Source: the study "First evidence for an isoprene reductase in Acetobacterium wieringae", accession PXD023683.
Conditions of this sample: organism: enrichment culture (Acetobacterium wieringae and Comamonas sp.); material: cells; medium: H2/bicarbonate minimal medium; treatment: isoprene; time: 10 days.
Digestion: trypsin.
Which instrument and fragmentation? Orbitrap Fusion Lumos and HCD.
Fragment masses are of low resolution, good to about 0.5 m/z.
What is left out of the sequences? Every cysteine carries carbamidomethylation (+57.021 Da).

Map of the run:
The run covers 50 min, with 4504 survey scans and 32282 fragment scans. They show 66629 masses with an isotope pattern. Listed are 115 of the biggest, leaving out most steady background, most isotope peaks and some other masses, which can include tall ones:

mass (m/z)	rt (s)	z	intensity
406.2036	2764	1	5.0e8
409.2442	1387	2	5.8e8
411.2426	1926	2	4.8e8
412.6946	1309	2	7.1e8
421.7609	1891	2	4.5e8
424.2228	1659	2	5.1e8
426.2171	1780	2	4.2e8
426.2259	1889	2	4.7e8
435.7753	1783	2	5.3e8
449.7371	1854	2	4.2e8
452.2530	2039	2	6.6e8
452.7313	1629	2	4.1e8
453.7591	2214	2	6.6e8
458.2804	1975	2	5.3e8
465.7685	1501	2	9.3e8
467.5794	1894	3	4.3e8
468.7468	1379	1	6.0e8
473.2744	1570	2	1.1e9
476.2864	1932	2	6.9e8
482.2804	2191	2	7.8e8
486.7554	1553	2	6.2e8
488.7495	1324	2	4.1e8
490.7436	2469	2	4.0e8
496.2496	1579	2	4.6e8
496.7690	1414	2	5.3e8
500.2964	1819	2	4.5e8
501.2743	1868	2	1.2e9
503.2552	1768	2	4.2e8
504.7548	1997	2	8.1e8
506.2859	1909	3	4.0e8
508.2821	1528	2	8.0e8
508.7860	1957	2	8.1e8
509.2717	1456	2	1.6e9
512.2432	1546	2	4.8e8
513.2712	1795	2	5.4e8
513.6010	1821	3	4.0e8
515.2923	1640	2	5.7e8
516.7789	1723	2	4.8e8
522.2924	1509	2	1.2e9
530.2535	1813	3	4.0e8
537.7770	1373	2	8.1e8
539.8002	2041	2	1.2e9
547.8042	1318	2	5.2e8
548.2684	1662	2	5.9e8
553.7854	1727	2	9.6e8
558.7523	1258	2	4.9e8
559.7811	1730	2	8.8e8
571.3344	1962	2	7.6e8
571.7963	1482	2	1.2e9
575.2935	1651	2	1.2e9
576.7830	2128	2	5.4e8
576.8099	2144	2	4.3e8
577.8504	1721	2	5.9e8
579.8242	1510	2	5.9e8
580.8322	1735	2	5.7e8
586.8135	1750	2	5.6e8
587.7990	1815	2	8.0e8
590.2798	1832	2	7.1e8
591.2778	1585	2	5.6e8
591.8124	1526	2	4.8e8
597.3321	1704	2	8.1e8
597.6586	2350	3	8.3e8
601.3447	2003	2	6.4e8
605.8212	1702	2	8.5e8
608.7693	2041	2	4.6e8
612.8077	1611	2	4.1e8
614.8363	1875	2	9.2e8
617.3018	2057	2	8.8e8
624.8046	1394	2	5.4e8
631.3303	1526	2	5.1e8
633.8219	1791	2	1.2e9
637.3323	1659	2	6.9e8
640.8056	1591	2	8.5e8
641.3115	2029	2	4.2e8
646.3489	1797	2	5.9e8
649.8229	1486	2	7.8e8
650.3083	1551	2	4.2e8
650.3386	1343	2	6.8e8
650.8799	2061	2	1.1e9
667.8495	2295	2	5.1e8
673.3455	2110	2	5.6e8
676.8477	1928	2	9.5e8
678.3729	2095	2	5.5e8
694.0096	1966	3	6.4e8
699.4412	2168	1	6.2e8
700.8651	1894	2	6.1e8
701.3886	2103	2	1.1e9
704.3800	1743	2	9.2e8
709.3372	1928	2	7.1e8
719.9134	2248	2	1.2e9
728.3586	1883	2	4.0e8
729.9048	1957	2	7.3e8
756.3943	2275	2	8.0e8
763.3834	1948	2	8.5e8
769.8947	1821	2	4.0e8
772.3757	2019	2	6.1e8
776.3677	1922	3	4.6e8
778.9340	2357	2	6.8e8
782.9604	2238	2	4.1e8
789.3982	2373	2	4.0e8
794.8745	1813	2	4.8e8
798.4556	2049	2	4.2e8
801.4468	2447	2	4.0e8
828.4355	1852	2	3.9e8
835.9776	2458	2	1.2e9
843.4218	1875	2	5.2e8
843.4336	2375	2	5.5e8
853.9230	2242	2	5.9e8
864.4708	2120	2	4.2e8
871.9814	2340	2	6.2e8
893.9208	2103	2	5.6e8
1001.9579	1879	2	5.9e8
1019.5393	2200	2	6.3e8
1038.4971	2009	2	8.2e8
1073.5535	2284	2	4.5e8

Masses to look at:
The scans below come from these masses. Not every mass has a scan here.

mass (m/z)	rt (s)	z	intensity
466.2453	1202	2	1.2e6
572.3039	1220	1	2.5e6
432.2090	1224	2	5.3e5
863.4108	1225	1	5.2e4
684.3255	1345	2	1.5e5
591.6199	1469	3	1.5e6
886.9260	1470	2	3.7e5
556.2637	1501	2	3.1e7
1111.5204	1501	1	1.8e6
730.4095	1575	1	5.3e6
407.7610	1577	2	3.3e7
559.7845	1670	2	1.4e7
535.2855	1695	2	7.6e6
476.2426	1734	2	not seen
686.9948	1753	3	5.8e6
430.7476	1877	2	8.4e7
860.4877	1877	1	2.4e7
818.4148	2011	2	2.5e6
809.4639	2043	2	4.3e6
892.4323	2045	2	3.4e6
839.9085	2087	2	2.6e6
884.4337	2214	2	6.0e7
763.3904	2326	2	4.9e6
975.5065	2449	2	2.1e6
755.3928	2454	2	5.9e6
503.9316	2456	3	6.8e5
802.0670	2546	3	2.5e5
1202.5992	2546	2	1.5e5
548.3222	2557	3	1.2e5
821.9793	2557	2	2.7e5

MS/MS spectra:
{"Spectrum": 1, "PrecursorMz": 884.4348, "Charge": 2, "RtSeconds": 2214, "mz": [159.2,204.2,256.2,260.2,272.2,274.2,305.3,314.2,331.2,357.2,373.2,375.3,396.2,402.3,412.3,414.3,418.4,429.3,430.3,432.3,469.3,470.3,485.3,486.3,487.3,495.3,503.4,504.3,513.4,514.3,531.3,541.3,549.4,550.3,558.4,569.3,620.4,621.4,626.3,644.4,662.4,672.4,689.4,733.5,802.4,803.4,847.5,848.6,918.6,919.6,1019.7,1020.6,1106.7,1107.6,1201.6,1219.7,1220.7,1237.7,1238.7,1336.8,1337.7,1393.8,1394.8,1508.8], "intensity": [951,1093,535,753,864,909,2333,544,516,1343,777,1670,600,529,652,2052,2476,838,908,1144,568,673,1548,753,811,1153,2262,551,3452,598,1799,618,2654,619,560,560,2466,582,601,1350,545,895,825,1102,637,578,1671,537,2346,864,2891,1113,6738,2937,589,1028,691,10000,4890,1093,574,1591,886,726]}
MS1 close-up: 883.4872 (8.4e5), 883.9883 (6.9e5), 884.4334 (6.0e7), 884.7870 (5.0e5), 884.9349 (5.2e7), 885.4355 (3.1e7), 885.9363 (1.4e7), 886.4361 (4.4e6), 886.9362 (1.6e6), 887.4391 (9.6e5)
Fragment ions:
y2 +GK: 204.2
y3 +T: 305.3
y4 +L: 418.4
y5 +M: 549.4
y6 +A: 620.4
y7 +L: 733.5
y8 +N: 847.5
y9 +A: 918.6
y10 +T: 1019.7
y11 +S: 1106.7
y12 +M: 1237.7
y13 +V: 1336.8
y14 +G: 1393.8
y15 +D: 1508.8
b2 +TG: 159.2
b3 +T: 260.2
b4 +D: 375.3
b5 +G: 432.3
b6 +V: 531.3
b7 +M: 662.4
b13: 1219.7
b4-H2O: 357.2
b5-H2O: 414.3
b6-H2O: 513.4
b7-H2O: 644.4
b13-H2O: 1201.6
a6: 503.4
y5 iso1: 550.3
y6 iso1: 621.4
y8 iso1: 848.6
y9 iso1: 919.6
y10 iso1: 1020.6
y11 iso1: 1107.6
y12 iso1: 1238.7
y13 iso1: 1337.7
y14 iso1: 1394.8
Candidate sequences:
#1 TGTDGVMSTANLAMLTGK (prob. 0.99)

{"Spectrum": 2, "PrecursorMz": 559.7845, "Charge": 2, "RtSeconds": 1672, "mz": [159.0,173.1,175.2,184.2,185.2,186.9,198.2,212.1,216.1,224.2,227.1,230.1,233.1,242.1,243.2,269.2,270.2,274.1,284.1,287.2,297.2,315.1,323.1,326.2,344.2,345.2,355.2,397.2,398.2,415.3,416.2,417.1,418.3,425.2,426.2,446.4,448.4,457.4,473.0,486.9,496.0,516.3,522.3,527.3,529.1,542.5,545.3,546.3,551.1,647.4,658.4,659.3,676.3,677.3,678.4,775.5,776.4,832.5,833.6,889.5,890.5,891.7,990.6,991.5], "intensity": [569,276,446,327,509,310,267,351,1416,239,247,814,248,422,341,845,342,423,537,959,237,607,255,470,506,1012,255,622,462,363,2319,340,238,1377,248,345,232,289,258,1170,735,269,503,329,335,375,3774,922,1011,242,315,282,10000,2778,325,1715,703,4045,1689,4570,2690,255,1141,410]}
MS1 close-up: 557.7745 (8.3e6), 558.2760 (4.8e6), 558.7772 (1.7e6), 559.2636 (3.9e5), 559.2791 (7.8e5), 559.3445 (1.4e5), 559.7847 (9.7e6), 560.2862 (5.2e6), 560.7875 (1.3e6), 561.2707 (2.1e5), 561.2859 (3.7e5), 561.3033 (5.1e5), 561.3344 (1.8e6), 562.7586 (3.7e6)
Fragment ions:
y1 +R: 175.2
y2 +V: 274.1
y3 +A: 345.2
y4 +A: 416.2
y5 +E: 545.3
y6 +M: 676.3
y7 +V: 775.5
y8 +G: 832.5
y9 +G: 889.5
y10 +T: 990.6
b3 +GAT: 230.1
b4 +G: 287.2
b5 +G: 344.2
y5-H2O: 527.3
y6-H2O: 658.4
y10-H2O²⁺: 486.9
b3-H2O: 212.1
b4-H2O: 269.2
b5-H2O: 326.2
b6-H2O: 425.2
precursor-H2O²⁺: 551.1
y4 iso1: 417.1
b6-H2O iso1: 426.2
y5 iso1: 546.3
y6 iso1: 677.3
y7 iso1: 776.4
y8 iso1: 833.6
y9 iso1: 890.5
y10 iso1: 991.5
Candidate sequences:
#1 GATGGVMEAAVR (prob. 0.99)

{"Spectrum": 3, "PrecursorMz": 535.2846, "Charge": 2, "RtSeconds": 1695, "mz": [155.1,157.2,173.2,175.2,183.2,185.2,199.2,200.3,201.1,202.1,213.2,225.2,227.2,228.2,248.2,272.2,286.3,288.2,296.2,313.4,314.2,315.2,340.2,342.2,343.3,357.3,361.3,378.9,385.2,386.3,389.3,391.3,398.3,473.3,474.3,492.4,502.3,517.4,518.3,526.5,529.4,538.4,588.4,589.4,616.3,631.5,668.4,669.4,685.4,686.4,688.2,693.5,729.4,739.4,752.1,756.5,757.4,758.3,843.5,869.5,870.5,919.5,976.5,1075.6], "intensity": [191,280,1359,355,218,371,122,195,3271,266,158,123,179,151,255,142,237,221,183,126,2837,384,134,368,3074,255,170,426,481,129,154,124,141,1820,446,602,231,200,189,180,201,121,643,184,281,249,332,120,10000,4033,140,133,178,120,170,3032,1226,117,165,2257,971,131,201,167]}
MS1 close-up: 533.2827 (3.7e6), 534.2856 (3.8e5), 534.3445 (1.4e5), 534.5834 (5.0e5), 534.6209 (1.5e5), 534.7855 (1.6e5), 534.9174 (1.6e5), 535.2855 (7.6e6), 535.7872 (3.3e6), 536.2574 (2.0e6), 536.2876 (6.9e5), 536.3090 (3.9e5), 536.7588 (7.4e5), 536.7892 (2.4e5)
Fragment ions:
y1 +R: 175.2
y2 +L: 288.2
y4 +AN: 473.3
y5 +D: 588.4
y6 +P: 685.4
y6²⁺: 343.3
y7 +A: 756.5
y7²⁺: 378.9
y8 +L: 869.5
b2 +AE: 201.1
b3 +L: 314.2
y1-H2O: 157.2
b2-H2O: 183.2
a2: 173.2
a3: 286.3
a4: 357.3
y4 iso1: 474.3
y5 iso1: 589.4
y6 iso1: 686.4
y7 iso1: 757.4
y8 iso1: 870.5
Candidate sequences:
#1 AELAPDANLR (prob. 0.99)

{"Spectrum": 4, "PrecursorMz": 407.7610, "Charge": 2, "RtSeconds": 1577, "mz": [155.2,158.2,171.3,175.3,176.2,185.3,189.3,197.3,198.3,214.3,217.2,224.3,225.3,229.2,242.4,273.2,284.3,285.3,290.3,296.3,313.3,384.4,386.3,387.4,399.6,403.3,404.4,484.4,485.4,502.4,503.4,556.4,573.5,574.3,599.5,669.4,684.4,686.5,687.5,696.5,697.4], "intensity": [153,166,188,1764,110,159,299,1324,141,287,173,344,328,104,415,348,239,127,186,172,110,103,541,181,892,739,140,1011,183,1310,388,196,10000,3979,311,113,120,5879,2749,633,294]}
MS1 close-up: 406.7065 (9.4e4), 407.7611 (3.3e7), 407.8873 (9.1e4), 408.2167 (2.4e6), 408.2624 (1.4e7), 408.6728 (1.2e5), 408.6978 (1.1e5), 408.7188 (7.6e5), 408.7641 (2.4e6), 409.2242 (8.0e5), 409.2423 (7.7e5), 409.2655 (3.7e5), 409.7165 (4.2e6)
Fragment ions:
y1 +R: 175.3
y3 +LD: 403.3
y4 +V: 502.4
y5 +A: 573.5
y6 +I: 686.5
b2 +KI: 242.4
y2-NH3: 273.2
y3-NH3: 386.3
y4-H2O: 484.4
b2-H2O: 224.3
a2: 214.3
y3-NH3 iso1: 387.4
y3 iso1: 404.4
y4 iso1: 503.4
y5 iso1: 574.3
y6 iso1: 687.5
Candidate sequences:
#1 KIAVLDR (prob. 0.99)

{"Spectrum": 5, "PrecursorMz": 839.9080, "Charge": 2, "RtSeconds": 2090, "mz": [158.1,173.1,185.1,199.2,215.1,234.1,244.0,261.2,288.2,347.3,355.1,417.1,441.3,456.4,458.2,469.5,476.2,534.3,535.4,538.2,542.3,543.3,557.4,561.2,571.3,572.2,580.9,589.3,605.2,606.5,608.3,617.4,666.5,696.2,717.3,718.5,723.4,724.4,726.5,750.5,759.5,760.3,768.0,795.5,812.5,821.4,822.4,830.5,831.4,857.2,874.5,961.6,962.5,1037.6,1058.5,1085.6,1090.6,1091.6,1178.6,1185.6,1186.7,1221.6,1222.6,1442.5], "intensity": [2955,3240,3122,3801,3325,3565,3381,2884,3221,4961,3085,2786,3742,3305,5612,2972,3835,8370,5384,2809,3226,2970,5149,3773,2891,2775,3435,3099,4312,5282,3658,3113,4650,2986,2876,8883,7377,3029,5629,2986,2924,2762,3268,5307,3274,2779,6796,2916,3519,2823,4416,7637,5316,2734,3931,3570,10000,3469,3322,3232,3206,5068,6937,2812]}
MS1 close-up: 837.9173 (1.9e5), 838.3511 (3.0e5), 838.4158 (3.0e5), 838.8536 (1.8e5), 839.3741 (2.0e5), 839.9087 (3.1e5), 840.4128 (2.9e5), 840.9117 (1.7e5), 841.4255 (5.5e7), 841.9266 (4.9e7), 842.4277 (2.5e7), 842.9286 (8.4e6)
Fragment ions:
y2 +NK: 261.2
y4 +SW: 534.3
y5 +A: 605.2
y6 +L: 718.5
y8 +GV: 874.5
y9 +S: 961.6
y10 +E: 1090.6
y11 +M: 1221.6
b4: 458.2
b5 +M: 589.3
b4-NH3: 441.3
b5-H2O: 571.3
a2: 173.1
y9 iso1: 962.5
y10 iso1: 1091.6
Candidate sequences:
#1 LSEQMESGVLASWNK (prob. 0.99)

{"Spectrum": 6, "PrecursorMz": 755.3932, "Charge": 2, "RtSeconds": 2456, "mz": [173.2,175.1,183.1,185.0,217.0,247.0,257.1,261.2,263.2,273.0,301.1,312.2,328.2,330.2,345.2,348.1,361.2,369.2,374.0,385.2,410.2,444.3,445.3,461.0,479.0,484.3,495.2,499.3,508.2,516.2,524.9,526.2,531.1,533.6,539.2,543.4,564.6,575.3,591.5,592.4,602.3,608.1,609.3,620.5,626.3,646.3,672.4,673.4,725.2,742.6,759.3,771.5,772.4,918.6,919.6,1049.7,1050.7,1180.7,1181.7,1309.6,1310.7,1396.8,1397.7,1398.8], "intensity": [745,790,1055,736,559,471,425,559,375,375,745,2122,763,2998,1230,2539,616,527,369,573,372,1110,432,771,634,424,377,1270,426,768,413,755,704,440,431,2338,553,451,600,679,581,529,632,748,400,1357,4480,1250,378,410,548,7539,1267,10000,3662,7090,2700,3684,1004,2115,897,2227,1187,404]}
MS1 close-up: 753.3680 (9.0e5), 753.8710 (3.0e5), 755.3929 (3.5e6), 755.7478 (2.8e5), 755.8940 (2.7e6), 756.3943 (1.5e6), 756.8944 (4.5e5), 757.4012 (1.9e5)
Fragment ions:
y1 +R: 175.1
y3 +AV: 345.2
y4 +V: 444.3
y5 +V: 543.4
y6 +E: 672.4
y7 +V: 771.5
y8 +F: 918.6
y9 +M: 1049.7
y10 +M: 1180.7
y11 +E: 1309.6
y12 +S: 1396.8
b3 +ISE: 330.2
b5 +MM: 592.4
y2-NH3: 257.1
y11-H2O²⁺: 646.3
b2-H2O: 183.1
b3-H2O: 312.2
a2: 173.2
y4 iso1: 445.3
y6 iso1: 673.4
y7 iso1: 772.4
y8 iso1: 919.6
y9 iso1: 1050.7
y10 iso1: 1181.7
y11 iso1: 1310.7
y12 iso1: 1397.7
Candidate sequences:
#1 ISEMMFVEVVAVR (prob. 0.99)

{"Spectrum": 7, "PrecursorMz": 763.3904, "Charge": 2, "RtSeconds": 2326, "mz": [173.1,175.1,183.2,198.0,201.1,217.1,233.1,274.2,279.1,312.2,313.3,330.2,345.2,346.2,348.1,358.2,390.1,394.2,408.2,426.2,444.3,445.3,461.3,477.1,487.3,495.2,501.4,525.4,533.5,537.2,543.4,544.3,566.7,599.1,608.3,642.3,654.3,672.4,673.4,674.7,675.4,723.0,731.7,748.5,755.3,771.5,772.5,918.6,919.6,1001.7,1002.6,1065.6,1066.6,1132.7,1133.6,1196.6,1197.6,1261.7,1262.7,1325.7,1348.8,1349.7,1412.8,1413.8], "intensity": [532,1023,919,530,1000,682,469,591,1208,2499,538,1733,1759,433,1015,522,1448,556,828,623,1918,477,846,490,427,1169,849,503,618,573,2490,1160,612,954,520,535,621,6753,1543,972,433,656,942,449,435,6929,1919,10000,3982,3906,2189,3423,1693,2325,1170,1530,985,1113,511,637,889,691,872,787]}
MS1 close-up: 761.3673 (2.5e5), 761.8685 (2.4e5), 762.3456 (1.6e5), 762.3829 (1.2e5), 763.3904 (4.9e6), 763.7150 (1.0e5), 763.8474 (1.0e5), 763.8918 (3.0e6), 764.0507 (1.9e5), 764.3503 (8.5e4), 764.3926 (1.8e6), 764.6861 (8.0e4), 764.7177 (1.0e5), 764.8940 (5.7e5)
Relative to scan 6, the neutral mass is about 15.99 Da heavier. Shared peaks include that scan's b3, y1, y3, y4, y5, y6, y7 and y8. Moved by the same mass: scan 6's b5 to 608.3, y9 to 1065.6, y10 to 1196.6, y11 to 1325.7, y12 to 1412.8.
Fragment ions:
y1 +R: 175.1
y2 +V: 274.2
y3 +A: 345.2
y4 +V: 444.3
y5 +V: 543.4
y6 +E: 672.4
y7 +V: 771.5
y8 +F: 918.6
y9 +M[Oxidation]: 1065.6
y9²⁺: 533.5
y10 +M: 1196.6
y10²⁺: 599.1
y11 +E: 1325.7
y12 +S: 1412.8
b2 +IS: 201.1
b3 +E: 330.2
b4 +M: 461.3
b5 +M[Oxidation]: 608.3
b6 +F: 755.3
y5-H2O: 525.4
b2-H2O: 183.2
b3-H2O: 312.2
a2: 173.1
y4 iso1: 445.3
y5 iso1: 544.3
y6 iso1: 673.4
y7 iso1: 772.5
y8 iso1: 919.6
y9 iso1: 1066.6
y10 iso1: 1197.6
y12 iso1: 1413.8
Candidate sequences:
#1 ISEMM[Oxidation]FVEVVAVR (prob. 0.98)

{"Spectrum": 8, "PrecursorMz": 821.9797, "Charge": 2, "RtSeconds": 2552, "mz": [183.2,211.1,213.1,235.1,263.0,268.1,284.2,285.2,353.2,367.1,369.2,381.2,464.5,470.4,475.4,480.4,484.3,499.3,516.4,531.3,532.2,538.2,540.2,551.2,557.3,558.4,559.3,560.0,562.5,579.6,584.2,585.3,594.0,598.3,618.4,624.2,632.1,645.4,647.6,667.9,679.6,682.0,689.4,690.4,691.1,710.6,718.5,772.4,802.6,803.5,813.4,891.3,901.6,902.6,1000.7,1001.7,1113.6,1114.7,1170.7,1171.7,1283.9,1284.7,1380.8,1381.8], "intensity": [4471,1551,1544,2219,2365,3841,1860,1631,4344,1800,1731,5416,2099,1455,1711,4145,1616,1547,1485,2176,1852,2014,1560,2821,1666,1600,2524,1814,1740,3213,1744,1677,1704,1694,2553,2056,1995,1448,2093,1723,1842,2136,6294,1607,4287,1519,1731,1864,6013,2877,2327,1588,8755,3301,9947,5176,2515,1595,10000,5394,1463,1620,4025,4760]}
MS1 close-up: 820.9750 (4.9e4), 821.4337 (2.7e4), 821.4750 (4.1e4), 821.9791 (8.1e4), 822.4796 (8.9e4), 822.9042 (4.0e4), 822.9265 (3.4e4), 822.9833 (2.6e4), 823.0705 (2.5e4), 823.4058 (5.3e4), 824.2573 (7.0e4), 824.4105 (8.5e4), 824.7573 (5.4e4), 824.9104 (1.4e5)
Fragment ions:
y4: 531.3
y5 +S: 618.4
y6 +A: 689.4
y7 +L: 802.6
y8 +V: 901.6
y9 +V: 1000.7
y10 +I: 1113.6
y11 +G: 1170.7
y12 +I: 1283.9
y13 +P: 1380.8
y13²⁺: 691.1
a2: 235.1
y6 iso1: 690.4
y7 iso1: 803.5
y8 iso1: 902.6
y9 iso1: 1001.7
y10 iso1: 1114.7
y11 iso1: 1171.7
Candidate sequences:
#1 VYPIGIVVLASQVER (prob. 0.99)

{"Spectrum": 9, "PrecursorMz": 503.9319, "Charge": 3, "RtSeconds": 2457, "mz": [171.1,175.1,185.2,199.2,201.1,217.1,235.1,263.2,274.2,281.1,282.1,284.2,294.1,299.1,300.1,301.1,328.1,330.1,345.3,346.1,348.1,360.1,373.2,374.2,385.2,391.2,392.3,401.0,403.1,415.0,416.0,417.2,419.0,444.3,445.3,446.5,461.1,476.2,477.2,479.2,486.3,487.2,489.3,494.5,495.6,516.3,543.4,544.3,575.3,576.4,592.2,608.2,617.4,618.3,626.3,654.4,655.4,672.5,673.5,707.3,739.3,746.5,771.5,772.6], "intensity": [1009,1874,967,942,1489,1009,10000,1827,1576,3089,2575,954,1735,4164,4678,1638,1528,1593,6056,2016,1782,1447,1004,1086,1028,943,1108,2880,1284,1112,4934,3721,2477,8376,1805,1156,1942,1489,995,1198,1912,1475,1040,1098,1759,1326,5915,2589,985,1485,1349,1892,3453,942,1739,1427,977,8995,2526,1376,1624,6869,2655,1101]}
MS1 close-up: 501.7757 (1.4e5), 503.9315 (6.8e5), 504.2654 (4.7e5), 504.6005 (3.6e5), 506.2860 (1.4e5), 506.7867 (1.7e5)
Same neutral mass as scan 6, in a different charge state and at about the same time. Recurring here: scan 6's b3, b5, y1, y3, y4, y5, y6 and y7.
Fragment ions:
y1 +R: 175.1
y2 +V: 274.2
y3 +A: 345.3
y4 +V: 444.3
y5 +V: 543.4
y6 +E: 672.5
y7 +V: 771.5
b2 +IS: 201.1
b3 +E: 330.1
b4 +M: 461.1
b5 +M: 592.2
b6 +F: 739.3
y4 iso1: 445.3
y5 iso1: 544.3
y6 iso1: 673.5
y7 iso1: 772.6
Candidate sequences:
#1 ISEMMFVEVVAVR (prob. 0.99)

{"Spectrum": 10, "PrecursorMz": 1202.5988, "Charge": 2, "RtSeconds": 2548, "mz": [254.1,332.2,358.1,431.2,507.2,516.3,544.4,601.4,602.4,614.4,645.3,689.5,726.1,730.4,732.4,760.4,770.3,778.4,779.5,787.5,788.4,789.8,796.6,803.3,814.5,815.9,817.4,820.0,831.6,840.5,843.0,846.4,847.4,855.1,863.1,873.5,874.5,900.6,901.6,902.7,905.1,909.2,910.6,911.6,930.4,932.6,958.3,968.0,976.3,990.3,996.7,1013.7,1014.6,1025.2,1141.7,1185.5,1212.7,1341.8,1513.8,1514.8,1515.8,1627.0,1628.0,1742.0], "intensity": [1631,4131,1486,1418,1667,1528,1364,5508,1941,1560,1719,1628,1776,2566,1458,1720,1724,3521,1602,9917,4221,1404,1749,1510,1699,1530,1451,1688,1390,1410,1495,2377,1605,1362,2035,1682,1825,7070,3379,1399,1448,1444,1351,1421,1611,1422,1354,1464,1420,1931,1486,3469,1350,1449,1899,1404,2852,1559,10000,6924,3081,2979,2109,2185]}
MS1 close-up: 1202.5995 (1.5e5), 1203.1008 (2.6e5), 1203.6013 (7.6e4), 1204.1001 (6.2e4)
Fragment ions:
y3 +NAK: 332.2
y4 +V: 431.2
y5 +L: 544.4
y6 +G: 601.4
y7 +E: 730.4
y8 +G: 787.5
y9 +I: 900.6
y10 +I: 1013.7
y11 +Q: 1141.7
y12 +A: 1212.7
y13 +E: 1341.8
y15 +GD: 1513.8
y16 +I: 1627.0
y17 +D: 1742.0
b5: 516.3
b7 +FD: 778.4
y10-NH3: 996.7
b6-H2O: 645.3
b7-H2O: 760.4
b8-H2O: 873.5
b9-H2O: 930.4
y6 iso1: 602.4
b7 iso1: 779.5
y8 iso1: 788.4
y9 iso1: 901.6
y10 iso1: 1014.6
y15 iso1: 1514.8
y16 iso1: 1628.0
Candidate sequences:
#1 ASLEDFDIGDEAQIIGEGLVNAK (prob. 0.99)

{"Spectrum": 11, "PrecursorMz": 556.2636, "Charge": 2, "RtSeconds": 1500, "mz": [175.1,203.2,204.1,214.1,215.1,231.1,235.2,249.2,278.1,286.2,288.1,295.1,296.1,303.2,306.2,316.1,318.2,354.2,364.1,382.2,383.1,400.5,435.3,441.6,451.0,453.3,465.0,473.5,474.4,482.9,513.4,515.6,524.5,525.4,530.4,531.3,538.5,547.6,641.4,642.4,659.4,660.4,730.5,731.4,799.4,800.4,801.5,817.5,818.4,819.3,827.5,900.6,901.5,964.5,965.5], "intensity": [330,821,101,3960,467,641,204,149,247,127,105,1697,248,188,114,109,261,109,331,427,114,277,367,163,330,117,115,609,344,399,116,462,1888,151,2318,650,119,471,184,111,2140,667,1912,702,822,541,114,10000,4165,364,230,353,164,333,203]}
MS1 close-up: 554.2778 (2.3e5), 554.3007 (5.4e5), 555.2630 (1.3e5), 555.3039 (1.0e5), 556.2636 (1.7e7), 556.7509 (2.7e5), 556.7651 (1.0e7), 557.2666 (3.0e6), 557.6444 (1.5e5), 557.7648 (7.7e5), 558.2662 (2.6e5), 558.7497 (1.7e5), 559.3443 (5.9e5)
Fragment ions:
y1 +R: 175.1
y2 +Q: 303.2
y5 +GGL: 530.4
y6 +E: 659.4
y7 +A: 730.5
y8 +S: 817.5
y9 +M[Oxidation]: 964.5
y9²⁺: 482.9
b2 +FM[Oxidation]: 295.1
b3 +S: 382.2
y8-H2O: 799.4
b3-H2O: 364.1
b4-H2O: 435.3
b3 iso1: 383.1
y5 iso1: 531.3
y6 iso1: 660.4
y7 iso1: 731.4
y8 iso1: 818.4
y9 iso1: 965.5
Candidate sequences:
#1 FM[Oxidation]SAEGGLQR (prob. 0.99)

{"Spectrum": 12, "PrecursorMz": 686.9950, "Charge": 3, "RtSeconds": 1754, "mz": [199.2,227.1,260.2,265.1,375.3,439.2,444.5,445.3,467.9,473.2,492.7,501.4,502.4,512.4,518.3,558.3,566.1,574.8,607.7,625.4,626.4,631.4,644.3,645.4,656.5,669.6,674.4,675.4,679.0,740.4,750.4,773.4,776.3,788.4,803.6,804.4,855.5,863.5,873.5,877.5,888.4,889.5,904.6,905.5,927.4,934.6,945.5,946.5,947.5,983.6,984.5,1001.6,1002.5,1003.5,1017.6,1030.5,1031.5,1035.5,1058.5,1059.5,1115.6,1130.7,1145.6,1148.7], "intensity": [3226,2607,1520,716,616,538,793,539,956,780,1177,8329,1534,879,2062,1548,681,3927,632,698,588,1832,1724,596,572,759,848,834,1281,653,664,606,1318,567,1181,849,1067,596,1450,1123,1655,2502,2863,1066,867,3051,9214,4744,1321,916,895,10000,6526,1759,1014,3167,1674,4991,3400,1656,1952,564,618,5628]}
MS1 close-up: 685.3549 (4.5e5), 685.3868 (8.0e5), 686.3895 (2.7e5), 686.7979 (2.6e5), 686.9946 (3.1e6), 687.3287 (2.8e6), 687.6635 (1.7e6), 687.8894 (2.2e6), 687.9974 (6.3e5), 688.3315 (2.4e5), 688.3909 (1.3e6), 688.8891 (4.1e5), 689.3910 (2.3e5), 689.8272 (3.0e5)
Fragment ions:
y5: 674.4
y6 +E: 803.6
y7 +T: 904.6
y8 +P: 1001.6
y8²⁺: 501.4
b4²⁺: 265.1
b5 +D: 644.3
b6 +E: 773.4
b7 +D: 888.4
b8 +G: 945.5
b8²⁺: 473.2
b9 +I: 1058.5
y5-H2O: 656.5
y8-H2O: 983.6
b4-NH3: 512.4
b8-H2O: 927.4
b5 iso1: 645.4
y7 iso1: 905.5
b8 iso1: 946.5
y8 iso1: 1002.5
b9 iso1: 1059.5
Candidate sequences:
#1 ERGWDEDGIPTEERLEK (prob. 0.99)

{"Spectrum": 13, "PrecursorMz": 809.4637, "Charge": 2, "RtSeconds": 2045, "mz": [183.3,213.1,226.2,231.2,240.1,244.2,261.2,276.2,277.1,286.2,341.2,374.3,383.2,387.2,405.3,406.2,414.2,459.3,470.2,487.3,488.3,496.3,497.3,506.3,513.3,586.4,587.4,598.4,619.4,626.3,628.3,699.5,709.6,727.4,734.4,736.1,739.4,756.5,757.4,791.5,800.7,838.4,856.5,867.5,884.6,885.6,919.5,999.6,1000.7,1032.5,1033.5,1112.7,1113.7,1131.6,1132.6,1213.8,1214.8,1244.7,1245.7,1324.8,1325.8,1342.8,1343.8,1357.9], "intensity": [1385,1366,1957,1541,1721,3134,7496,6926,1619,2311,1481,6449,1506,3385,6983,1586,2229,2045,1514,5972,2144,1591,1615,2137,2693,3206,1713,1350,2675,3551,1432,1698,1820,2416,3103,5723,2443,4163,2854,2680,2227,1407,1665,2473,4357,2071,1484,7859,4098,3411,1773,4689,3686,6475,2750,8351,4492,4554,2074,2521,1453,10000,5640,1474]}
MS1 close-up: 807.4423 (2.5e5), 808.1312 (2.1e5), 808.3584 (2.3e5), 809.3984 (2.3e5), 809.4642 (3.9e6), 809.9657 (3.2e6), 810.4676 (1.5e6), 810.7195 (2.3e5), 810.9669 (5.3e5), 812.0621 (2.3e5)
Fragment ions:
y2 +NK: 261.2
y3 +L: 374.3
y4 +I: 487.3
y5 +V: 586.4
y6 +L: 699.5
y7 +G: 756.5
y8 +Q: 884.6
y9 +D: 999.6
y10 +I: 1112.7
y11 +T: 1213.8
y12 +E: 1342.8
y13²⁺ +K: 736.1
b2 +FK: 276.2
b3 +E: 405.3
b4 +T: 506.3
b5 +I: 619.4
b6 +D: 734.4
b8 +QG: 919.5
b9 +L: 1032.5
b10 +V: 1131.6
b11 +I: 1244.7
b12 +L: 1357.9
y2-NH3: 244.2
y8-NH3: 867.5
y12-H2O: 1324.8
b3-H2O: 387.2
precursor-H2O²⁺: 800.7
b3 iso1: 406.2
y8 iso1: 885.6
y9 iso1: 1000.7
b9 iso1: 1033.5
y10 iso1: 1113.7
b10 iso1: 1132.6
y11 iso1: 1214.8
b11 iso1: 1245.7
y12 iso1: 1343.8
Candidate sequences:
#1 FKETIDQGLVILNK (prob. 0.99)

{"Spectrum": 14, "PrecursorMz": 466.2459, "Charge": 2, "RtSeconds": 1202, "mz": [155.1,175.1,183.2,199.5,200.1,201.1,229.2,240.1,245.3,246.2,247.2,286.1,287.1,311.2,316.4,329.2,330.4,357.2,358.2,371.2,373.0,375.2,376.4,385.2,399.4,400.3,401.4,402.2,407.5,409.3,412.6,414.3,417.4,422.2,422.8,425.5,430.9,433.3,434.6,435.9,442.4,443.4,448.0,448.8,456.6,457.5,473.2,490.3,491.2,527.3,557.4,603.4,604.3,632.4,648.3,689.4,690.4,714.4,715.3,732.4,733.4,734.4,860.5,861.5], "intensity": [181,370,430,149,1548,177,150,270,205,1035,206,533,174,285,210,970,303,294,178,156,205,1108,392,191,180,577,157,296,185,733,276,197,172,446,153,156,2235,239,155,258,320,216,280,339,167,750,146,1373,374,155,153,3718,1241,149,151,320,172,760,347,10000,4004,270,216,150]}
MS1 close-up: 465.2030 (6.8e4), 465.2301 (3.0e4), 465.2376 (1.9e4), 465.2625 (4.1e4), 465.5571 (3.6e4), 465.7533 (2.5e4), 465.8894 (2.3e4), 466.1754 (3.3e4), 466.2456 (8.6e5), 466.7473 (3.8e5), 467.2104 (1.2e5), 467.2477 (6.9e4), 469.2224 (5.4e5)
Fragment ions:
y1 +R: 175.1
y2 +A: 246.2
y3 +E: 375.2
y4 +D: 490.3
y5 +I: 603.4
y6 +E: 732.4
y7 +K: 860.5
y7²⁺: 430.9
b2 +AK: 200.1
b3 +E: 329.2
b4 +I: 442.4
y3-H2O: 357.2
y6-H2O: 714.4
b2-NH3: 183.2
b3-H2O: 311.2
y3 iso1: 376.4
y4 iso1: 491.2
y5 iso1: 604.3
y6 iso1: 733.4
y7 iso1: 861.5
Candidate sequences:
#1 AKEIDEAR (prob. 0.99)

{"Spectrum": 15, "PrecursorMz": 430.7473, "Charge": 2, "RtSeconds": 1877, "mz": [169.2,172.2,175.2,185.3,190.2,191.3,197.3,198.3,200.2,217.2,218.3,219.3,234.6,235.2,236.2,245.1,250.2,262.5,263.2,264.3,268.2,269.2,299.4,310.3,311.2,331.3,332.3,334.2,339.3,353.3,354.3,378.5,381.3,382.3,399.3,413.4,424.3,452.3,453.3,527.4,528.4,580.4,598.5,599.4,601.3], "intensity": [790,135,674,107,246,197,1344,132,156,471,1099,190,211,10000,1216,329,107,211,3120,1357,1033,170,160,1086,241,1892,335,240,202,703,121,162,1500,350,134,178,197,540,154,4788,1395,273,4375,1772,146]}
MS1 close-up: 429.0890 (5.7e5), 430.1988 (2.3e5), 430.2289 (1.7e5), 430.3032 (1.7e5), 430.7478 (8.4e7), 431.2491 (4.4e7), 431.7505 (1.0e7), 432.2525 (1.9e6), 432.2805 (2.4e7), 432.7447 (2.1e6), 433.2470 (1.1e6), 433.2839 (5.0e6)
Fragment ions:
y2 +AK: 218.3
y3 +I: 331.3
y5 +PV: 527.4
y6 +A: 598.5
b2 +DF: 263.2
b3 +A: 334.2
y6-H2O: 580.4
b2-H2O: 245.1
a2: 235.2
y5 iso1: 528.4
y6 iso1: 599.4
Candidate sequences:
#1 DFAPVIAK (prob. 0.95)

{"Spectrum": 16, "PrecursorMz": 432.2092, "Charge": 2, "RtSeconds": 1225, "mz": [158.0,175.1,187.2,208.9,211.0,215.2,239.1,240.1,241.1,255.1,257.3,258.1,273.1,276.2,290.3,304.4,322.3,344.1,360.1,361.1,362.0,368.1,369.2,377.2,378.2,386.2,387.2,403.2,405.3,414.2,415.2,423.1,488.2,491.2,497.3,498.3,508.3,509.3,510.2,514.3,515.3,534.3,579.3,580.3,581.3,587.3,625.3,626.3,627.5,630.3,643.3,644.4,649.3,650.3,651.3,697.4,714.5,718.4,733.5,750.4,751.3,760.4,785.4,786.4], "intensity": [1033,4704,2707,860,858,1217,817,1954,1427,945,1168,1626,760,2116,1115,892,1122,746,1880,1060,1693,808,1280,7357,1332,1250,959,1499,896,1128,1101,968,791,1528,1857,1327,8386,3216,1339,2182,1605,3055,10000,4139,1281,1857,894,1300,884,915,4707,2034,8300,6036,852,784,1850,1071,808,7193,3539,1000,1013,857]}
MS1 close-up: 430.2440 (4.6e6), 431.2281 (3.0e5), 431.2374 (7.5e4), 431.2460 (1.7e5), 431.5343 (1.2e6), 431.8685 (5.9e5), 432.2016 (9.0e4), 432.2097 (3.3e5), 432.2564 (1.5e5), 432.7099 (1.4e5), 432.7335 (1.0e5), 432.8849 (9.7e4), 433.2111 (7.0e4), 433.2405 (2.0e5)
Fragment ions:
y1 +R: 175.1
y2 +T: 276.2
y3 +E: 405.3
y4 +E: 534.3
y5 +D: 649.3
y6 +T: 750.4
b2 +LT: 215.2
y2-H2O: 258.1
a2: 187.2
y6 iso1: 751.3
Candidate sequences:
#1 LTDEETR (prob. 0.99)

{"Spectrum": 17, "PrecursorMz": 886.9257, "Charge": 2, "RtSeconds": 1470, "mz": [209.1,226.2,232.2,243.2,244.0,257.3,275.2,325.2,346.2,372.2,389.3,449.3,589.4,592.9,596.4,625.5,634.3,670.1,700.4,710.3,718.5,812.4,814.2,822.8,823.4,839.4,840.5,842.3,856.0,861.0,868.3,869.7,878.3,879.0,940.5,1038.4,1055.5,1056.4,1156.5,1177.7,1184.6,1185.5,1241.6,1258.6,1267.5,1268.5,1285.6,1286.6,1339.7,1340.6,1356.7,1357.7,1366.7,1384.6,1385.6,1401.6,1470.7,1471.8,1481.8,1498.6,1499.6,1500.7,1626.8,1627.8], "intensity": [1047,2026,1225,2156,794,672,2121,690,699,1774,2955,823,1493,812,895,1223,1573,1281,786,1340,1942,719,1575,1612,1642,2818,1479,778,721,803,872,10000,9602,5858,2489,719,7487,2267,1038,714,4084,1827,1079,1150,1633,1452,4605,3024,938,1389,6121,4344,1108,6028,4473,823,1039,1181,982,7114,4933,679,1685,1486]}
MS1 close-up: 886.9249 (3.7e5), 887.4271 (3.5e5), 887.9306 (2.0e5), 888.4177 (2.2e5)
Fragment ions:
y2 +KK: 275.2
y3 +N: 389.3
y6 +ETV: 718.5
y10: 1177.7
b3 +REY: 449.3
b4 +F: 596.4
b5 +N: 710.3
b6 +E: 839.4
b7 +T: 940.5
b8 +D: 1055.5
b9 +E: 1184.6
b9²⁺: 592.9
b10 +T: 1285.6
b11 +V: 1384.6
b12 +N: 1498.6
b13 +K: 1626.8
y2-H2O: 257.3
y3-NH3: 372.2
y6-H2O: 700.4
b8-NH3: 1038.4
b10-H2O: 1267.5
b11-H2O: 1366.7
b12-NH3: 1481.8
y5 or y10²⁺: 589.4
y12-NH3 or a12: 1470.7
precursor-H2O²⁺: 878.3
b6 iso1: 840.5
b8 iso1: 1056.4
b9 iso1: 1185.5
b10 iso1: 1286.6
b11 iso1: 1385.6
b12 iso1: 1499.6
b13 iso1: 1627.8
Candidate sequences:
#1 REYFNETDETVNKK (prob. 0.99)

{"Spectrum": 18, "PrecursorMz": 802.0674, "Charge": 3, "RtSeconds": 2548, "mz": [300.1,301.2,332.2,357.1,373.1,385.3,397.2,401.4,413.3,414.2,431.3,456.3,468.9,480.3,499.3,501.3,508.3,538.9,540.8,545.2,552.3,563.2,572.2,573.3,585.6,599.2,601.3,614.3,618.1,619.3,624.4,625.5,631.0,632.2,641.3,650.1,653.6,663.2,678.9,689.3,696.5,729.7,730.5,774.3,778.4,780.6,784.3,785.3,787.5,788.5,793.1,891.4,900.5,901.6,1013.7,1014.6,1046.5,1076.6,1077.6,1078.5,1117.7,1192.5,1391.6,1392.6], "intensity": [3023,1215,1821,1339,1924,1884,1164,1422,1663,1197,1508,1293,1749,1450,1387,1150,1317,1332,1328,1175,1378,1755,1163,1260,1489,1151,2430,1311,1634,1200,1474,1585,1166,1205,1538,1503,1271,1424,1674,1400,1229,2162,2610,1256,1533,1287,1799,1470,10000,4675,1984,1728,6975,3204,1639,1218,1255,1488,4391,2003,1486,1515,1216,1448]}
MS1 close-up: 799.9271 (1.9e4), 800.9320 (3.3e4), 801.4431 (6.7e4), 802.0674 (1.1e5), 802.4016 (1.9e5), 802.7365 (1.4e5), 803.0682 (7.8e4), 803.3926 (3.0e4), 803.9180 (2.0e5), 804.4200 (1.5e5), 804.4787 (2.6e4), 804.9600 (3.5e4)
The same neutral mass as scan 10, in a different charge state and at about the same time. Recurring here: that scan's b7, y3, y4, y6, y7, y8, y9 and y10.
Fragment ions:
y3 +NAK: 332.2
y4 +V: 431.3
y6 +GL: 601.3
y7 +E: 730.5
y8 +G: 787.5
y9 +I: 900.5
y10 +I: 1013.7
b7: 778.4
b8 +I: 891.4
b11 +GDE: 1192.5
b13 +AQ: 1391.6
b13²⁺: 696.5
y4-H2O: 413.3
y8 iso1: 788.5
y9 iso1: 901.6
y10 iso1: 1014.6
Candidate sequences:
#1 ASLEDFDIGDEAQIIGEGLVNAK (prob. 0.99)

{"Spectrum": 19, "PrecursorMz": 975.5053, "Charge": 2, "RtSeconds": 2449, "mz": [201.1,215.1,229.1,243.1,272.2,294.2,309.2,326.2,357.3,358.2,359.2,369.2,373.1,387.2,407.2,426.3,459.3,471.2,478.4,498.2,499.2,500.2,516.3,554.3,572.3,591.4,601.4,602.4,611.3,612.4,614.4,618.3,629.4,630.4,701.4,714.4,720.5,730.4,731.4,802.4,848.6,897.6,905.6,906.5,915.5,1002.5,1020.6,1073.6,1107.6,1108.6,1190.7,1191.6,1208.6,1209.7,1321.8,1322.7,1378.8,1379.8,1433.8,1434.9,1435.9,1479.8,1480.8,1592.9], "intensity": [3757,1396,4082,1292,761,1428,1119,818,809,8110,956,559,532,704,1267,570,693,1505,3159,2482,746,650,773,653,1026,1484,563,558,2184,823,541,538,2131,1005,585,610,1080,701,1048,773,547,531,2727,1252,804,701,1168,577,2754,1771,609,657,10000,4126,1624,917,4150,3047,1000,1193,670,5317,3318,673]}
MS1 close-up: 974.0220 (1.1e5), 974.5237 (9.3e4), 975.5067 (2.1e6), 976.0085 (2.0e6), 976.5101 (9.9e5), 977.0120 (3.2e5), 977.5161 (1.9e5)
Fragment ions:
y2 +FK: 294.2
y3 +L: 407.2
y4 +A: 478.4
y5 +I: 591.4
y6 +E: 720.5
y7 +Q: 848.6
y8 +G: 905.6
y9 +D: 1020.6
y10 +S: 1107.6
y11 +T: 1208.6
y12 +I: 1321.8
y13 +G: 1378.8
y14 +T: 1479.8
y15 +I: 1592.9
b2 +DL: 229.1
b3 +E: 358.2
b4 +I: 471.2
b5 +T: 572.3
b6 +G: 629.4
y9-H2O: 1002.5
y11-H2O: 1190.7
y11-NH3: 1191.6
y14-H2O²⁺: 731.4
b5-H2O: 554.3
b6-H2O: 611.3
a2: 201.1
a6: 601.4
a7: 714.4
b3 iso1: 359.2
b6-H2O iso1: 612.4
b6 iso1: 630.4
y8 iso1: 906.5
y10 iso1: 1108.6
y11 iso1: 1209.7
y12 iso1: 1322.7
y13 iso1: 1379.8
y14 iso1: 1480.8
Candidate sequences:
#1 DLEITGITSDGQEIALFK (prob. 0.99)

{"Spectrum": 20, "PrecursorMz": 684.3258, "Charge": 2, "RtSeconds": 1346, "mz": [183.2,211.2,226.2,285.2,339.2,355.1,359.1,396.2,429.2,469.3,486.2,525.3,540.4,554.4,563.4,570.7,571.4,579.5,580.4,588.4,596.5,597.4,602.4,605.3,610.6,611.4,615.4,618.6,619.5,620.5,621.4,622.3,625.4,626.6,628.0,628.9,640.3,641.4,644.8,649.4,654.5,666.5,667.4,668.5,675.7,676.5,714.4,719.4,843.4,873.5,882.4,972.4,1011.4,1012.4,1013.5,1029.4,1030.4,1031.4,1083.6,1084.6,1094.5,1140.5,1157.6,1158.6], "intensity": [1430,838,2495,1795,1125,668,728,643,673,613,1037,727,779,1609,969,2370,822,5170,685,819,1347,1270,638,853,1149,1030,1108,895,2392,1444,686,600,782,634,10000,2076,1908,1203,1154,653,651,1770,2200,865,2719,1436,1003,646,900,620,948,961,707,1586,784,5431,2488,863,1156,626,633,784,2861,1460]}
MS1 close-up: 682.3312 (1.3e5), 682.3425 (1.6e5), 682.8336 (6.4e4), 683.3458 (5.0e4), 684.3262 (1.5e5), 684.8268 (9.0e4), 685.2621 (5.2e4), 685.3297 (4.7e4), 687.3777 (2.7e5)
Fragment ions:
y2 +HE: 285.2
y4 +SN: 486.2
y5 +E: 615.4
y6 +V: 714.4
y7 +E: 843.4
y8 +E: 972.4
y9 +G: 1029.4
y10 +K: 1157.6
y10²⁺: 579.5
y11²⁺ +P: 628.0
b2 +LP: 211.2
b3 +K: 339.2
b4 +G: 396.2
b5 +E: 525.3
b6 +E: 654.5
b8 +VE: 882.4
b10 +SN: 1083.6
y4-NH3: 469.3
y9-H2O: 1011.4
y9-NH3: 1012.4
y10-NH3: 1140.5
a2: 183.2
precursor-H2O²⁺: 675.7
y9-NH3 iso1: 1013.5
y9 iso1: 1030.4
b10 iso1: 1084.6
y10 iso1: 1158.6
Candidate sequences:
#1 LPKGEEVESNHE (prob. 0.99)

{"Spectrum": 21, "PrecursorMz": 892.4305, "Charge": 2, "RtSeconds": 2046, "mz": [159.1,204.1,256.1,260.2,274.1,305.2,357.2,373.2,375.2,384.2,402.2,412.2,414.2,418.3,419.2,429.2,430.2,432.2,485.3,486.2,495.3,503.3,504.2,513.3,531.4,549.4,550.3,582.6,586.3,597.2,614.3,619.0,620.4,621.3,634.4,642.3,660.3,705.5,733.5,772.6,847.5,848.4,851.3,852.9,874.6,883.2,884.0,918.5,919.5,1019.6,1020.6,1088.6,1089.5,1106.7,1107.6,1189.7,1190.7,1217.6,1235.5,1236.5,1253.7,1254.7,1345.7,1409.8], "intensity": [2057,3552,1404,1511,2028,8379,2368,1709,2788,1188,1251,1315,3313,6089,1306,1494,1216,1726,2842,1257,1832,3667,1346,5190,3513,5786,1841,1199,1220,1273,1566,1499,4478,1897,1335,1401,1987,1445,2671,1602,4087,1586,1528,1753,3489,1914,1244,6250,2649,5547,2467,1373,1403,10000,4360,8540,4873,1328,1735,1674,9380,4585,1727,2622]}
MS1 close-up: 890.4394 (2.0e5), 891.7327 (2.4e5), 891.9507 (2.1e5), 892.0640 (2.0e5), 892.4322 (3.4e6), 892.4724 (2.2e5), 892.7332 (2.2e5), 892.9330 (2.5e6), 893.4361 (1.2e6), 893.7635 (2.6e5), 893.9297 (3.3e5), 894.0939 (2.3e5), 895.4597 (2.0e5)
Compared with scan 1, this peptide measures about 15.99 Da heavier. Shared peaks include that scan's y4, y5, y6, y7, y8, y9, y10 and y11. Moved by the same mass: that scan's b13 to 1235.5, y12 to 1253.7, y14 to 1409.8.
Fragment ions:
y2 +GK: 204.1
y3 +T: 305.2
y4 +L: 418.3
y5 +M: 549.4
y6 +A: 620.4
y7 +L: 733.5
y8 +N: 847.5
y9 +A: 918.5
y10 +T: 1019.6
y11 +S: 1106.7
y12 +M[Oxidation]: 1253.7
y14 +GV: 1409.8
y14²⁺: 705.5
b2 +TG: 159.1
b3 +T: 260.2
b4 +D: 375.2
b5 +G: 432.2
b6 +V: 531.4
b13: 1235.5
b4-H2O: 357.2
b5-H2O: 414.2
b6-H2O: 513.3
b7-H2O: 660.3
b13-H2O: 1217.6
a6: 503.3
y4 iso1: 419.2
y5 iso1: 550.3
y6 iso1: 621.3
y8 iso1: 848.4
y9 iso1: 919.5
y10 iso1: 1020.6
y11 iso1: 1107.6
b13 iso1: 1236.5
y12 iso1: 1254.7
Candidate sequences:
#1 TGTDGVM[Oxidation]STANLAMLTGK (prob. 0.99)

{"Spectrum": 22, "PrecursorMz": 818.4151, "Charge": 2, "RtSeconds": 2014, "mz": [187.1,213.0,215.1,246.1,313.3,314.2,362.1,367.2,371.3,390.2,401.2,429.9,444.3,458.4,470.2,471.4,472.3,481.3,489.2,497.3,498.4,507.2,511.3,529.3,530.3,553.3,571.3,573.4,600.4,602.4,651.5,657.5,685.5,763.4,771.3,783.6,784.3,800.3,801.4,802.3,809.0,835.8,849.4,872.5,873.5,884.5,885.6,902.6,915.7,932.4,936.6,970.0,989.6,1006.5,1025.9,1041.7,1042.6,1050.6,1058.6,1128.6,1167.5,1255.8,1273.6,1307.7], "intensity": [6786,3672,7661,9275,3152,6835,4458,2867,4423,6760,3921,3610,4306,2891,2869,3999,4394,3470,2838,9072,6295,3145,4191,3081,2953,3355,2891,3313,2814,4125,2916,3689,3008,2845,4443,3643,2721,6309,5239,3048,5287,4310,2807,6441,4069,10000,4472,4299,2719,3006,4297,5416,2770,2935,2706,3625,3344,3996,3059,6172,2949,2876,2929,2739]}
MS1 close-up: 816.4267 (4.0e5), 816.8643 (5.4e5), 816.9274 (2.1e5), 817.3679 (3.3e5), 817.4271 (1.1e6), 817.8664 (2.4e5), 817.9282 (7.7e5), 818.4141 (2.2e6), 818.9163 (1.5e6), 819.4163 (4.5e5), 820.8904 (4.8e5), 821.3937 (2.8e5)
Fragment ions:
y2 +LN: 246.1
b2 +TI: 215.1
b3 +V: 314.2
b5 +AS: 472.3
b6 +G: 529.3
b7 +Q: 657.5
b10 +GST: 902.6
b12 +PE: 1128.6
b4-H2O: 367.2
b6-H2O: 511.3
b9-NH3: 784.3
b10-H2O: 884.5
b13-H2O: 1273.6
a2: 187.1
a5: 444.3
b10-H2O iso1: 885.6
Candidate sequences:
#1 TIVASGQGSTPEYVLN (prob. 0.99)

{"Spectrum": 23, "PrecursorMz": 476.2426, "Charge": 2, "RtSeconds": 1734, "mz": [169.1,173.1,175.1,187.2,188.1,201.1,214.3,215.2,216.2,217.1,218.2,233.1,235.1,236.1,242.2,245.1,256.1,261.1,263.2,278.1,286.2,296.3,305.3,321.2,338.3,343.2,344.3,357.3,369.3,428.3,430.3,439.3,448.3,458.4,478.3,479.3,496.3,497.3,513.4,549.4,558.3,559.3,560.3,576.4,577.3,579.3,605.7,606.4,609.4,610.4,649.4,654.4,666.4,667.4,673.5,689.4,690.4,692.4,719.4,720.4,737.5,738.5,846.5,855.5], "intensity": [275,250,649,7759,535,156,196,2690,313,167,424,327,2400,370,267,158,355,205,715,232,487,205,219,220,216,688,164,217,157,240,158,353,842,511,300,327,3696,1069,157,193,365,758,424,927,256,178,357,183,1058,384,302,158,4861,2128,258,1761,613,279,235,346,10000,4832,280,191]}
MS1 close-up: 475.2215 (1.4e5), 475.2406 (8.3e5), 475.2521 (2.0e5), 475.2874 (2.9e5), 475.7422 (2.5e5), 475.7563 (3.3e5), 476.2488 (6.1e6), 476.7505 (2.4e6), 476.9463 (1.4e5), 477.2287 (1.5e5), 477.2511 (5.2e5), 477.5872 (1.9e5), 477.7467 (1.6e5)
Fragment ions:
y5: 609.4
y6 +G: 666.4
y7 +A: 737.5
b2 +IT: 215.2
b3 +A: 286.2
b4 +G: 343.2
b5 +D: 458.4
y6-NH3: 649.4
y7-H2O: 719.4
y7-NH3: 720.4
a2: 187.2
y5 iso1: 610.4
y6 iso1: 667.4
y7 iso1: 738.5
Candidate sequences:
#1 ITAGDFAEK (prob. 0.55)
#2 DFLQTEAK (prob. 0.15)
The fragments do not clearly separate these candidates.

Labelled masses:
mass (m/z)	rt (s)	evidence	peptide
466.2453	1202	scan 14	AKEIDEAR
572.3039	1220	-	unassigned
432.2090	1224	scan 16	LTDEETR
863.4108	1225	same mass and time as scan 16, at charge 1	LTDEETR
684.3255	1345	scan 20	LPKGEEVESNHE
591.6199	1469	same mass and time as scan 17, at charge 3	REYFNETDETVNKK
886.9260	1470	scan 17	REYFNETDETVNKK
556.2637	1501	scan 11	FM[Oxidation]SAEGGLQR
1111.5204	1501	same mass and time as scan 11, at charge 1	FM[Oxidation]SAEGGLQR
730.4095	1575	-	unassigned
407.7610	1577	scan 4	KIAVLDR
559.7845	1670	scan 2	GATGGVMEAAVR
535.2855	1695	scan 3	AELAPDANLR
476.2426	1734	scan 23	ITAGDFAEK (uncertain)
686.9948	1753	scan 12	ERGWDEDGIPTEERLEK
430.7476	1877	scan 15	DFAPVIAK
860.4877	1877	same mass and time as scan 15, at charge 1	DFAPVIAK
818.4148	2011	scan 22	TIVASGQGSTPEYVLN
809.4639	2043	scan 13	FKETIDQGLVILNK
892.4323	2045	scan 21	TGTDGVM[Oxidation]STANLAMLTGK
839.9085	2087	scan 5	LSEQMESGVLASWNK
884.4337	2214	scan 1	TGTDGVMSTANLAMLTGK
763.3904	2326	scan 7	ISEMM[Oxidation]FVEVVAVR
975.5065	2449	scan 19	DLEITGITSDGQEIALFK
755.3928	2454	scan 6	ISEMMFVEVVAVR
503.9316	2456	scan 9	ISEMMFVEVVAVR
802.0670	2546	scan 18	ASLEDFDIGDEAQIIGEGLVNAK
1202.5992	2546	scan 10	ASLEDFDIGDEAQIIGEGLVNAK
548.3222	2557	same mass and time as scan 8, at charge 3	VYPIGIVVLASQVER
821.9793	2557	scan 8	VYPIGIVVLASQVER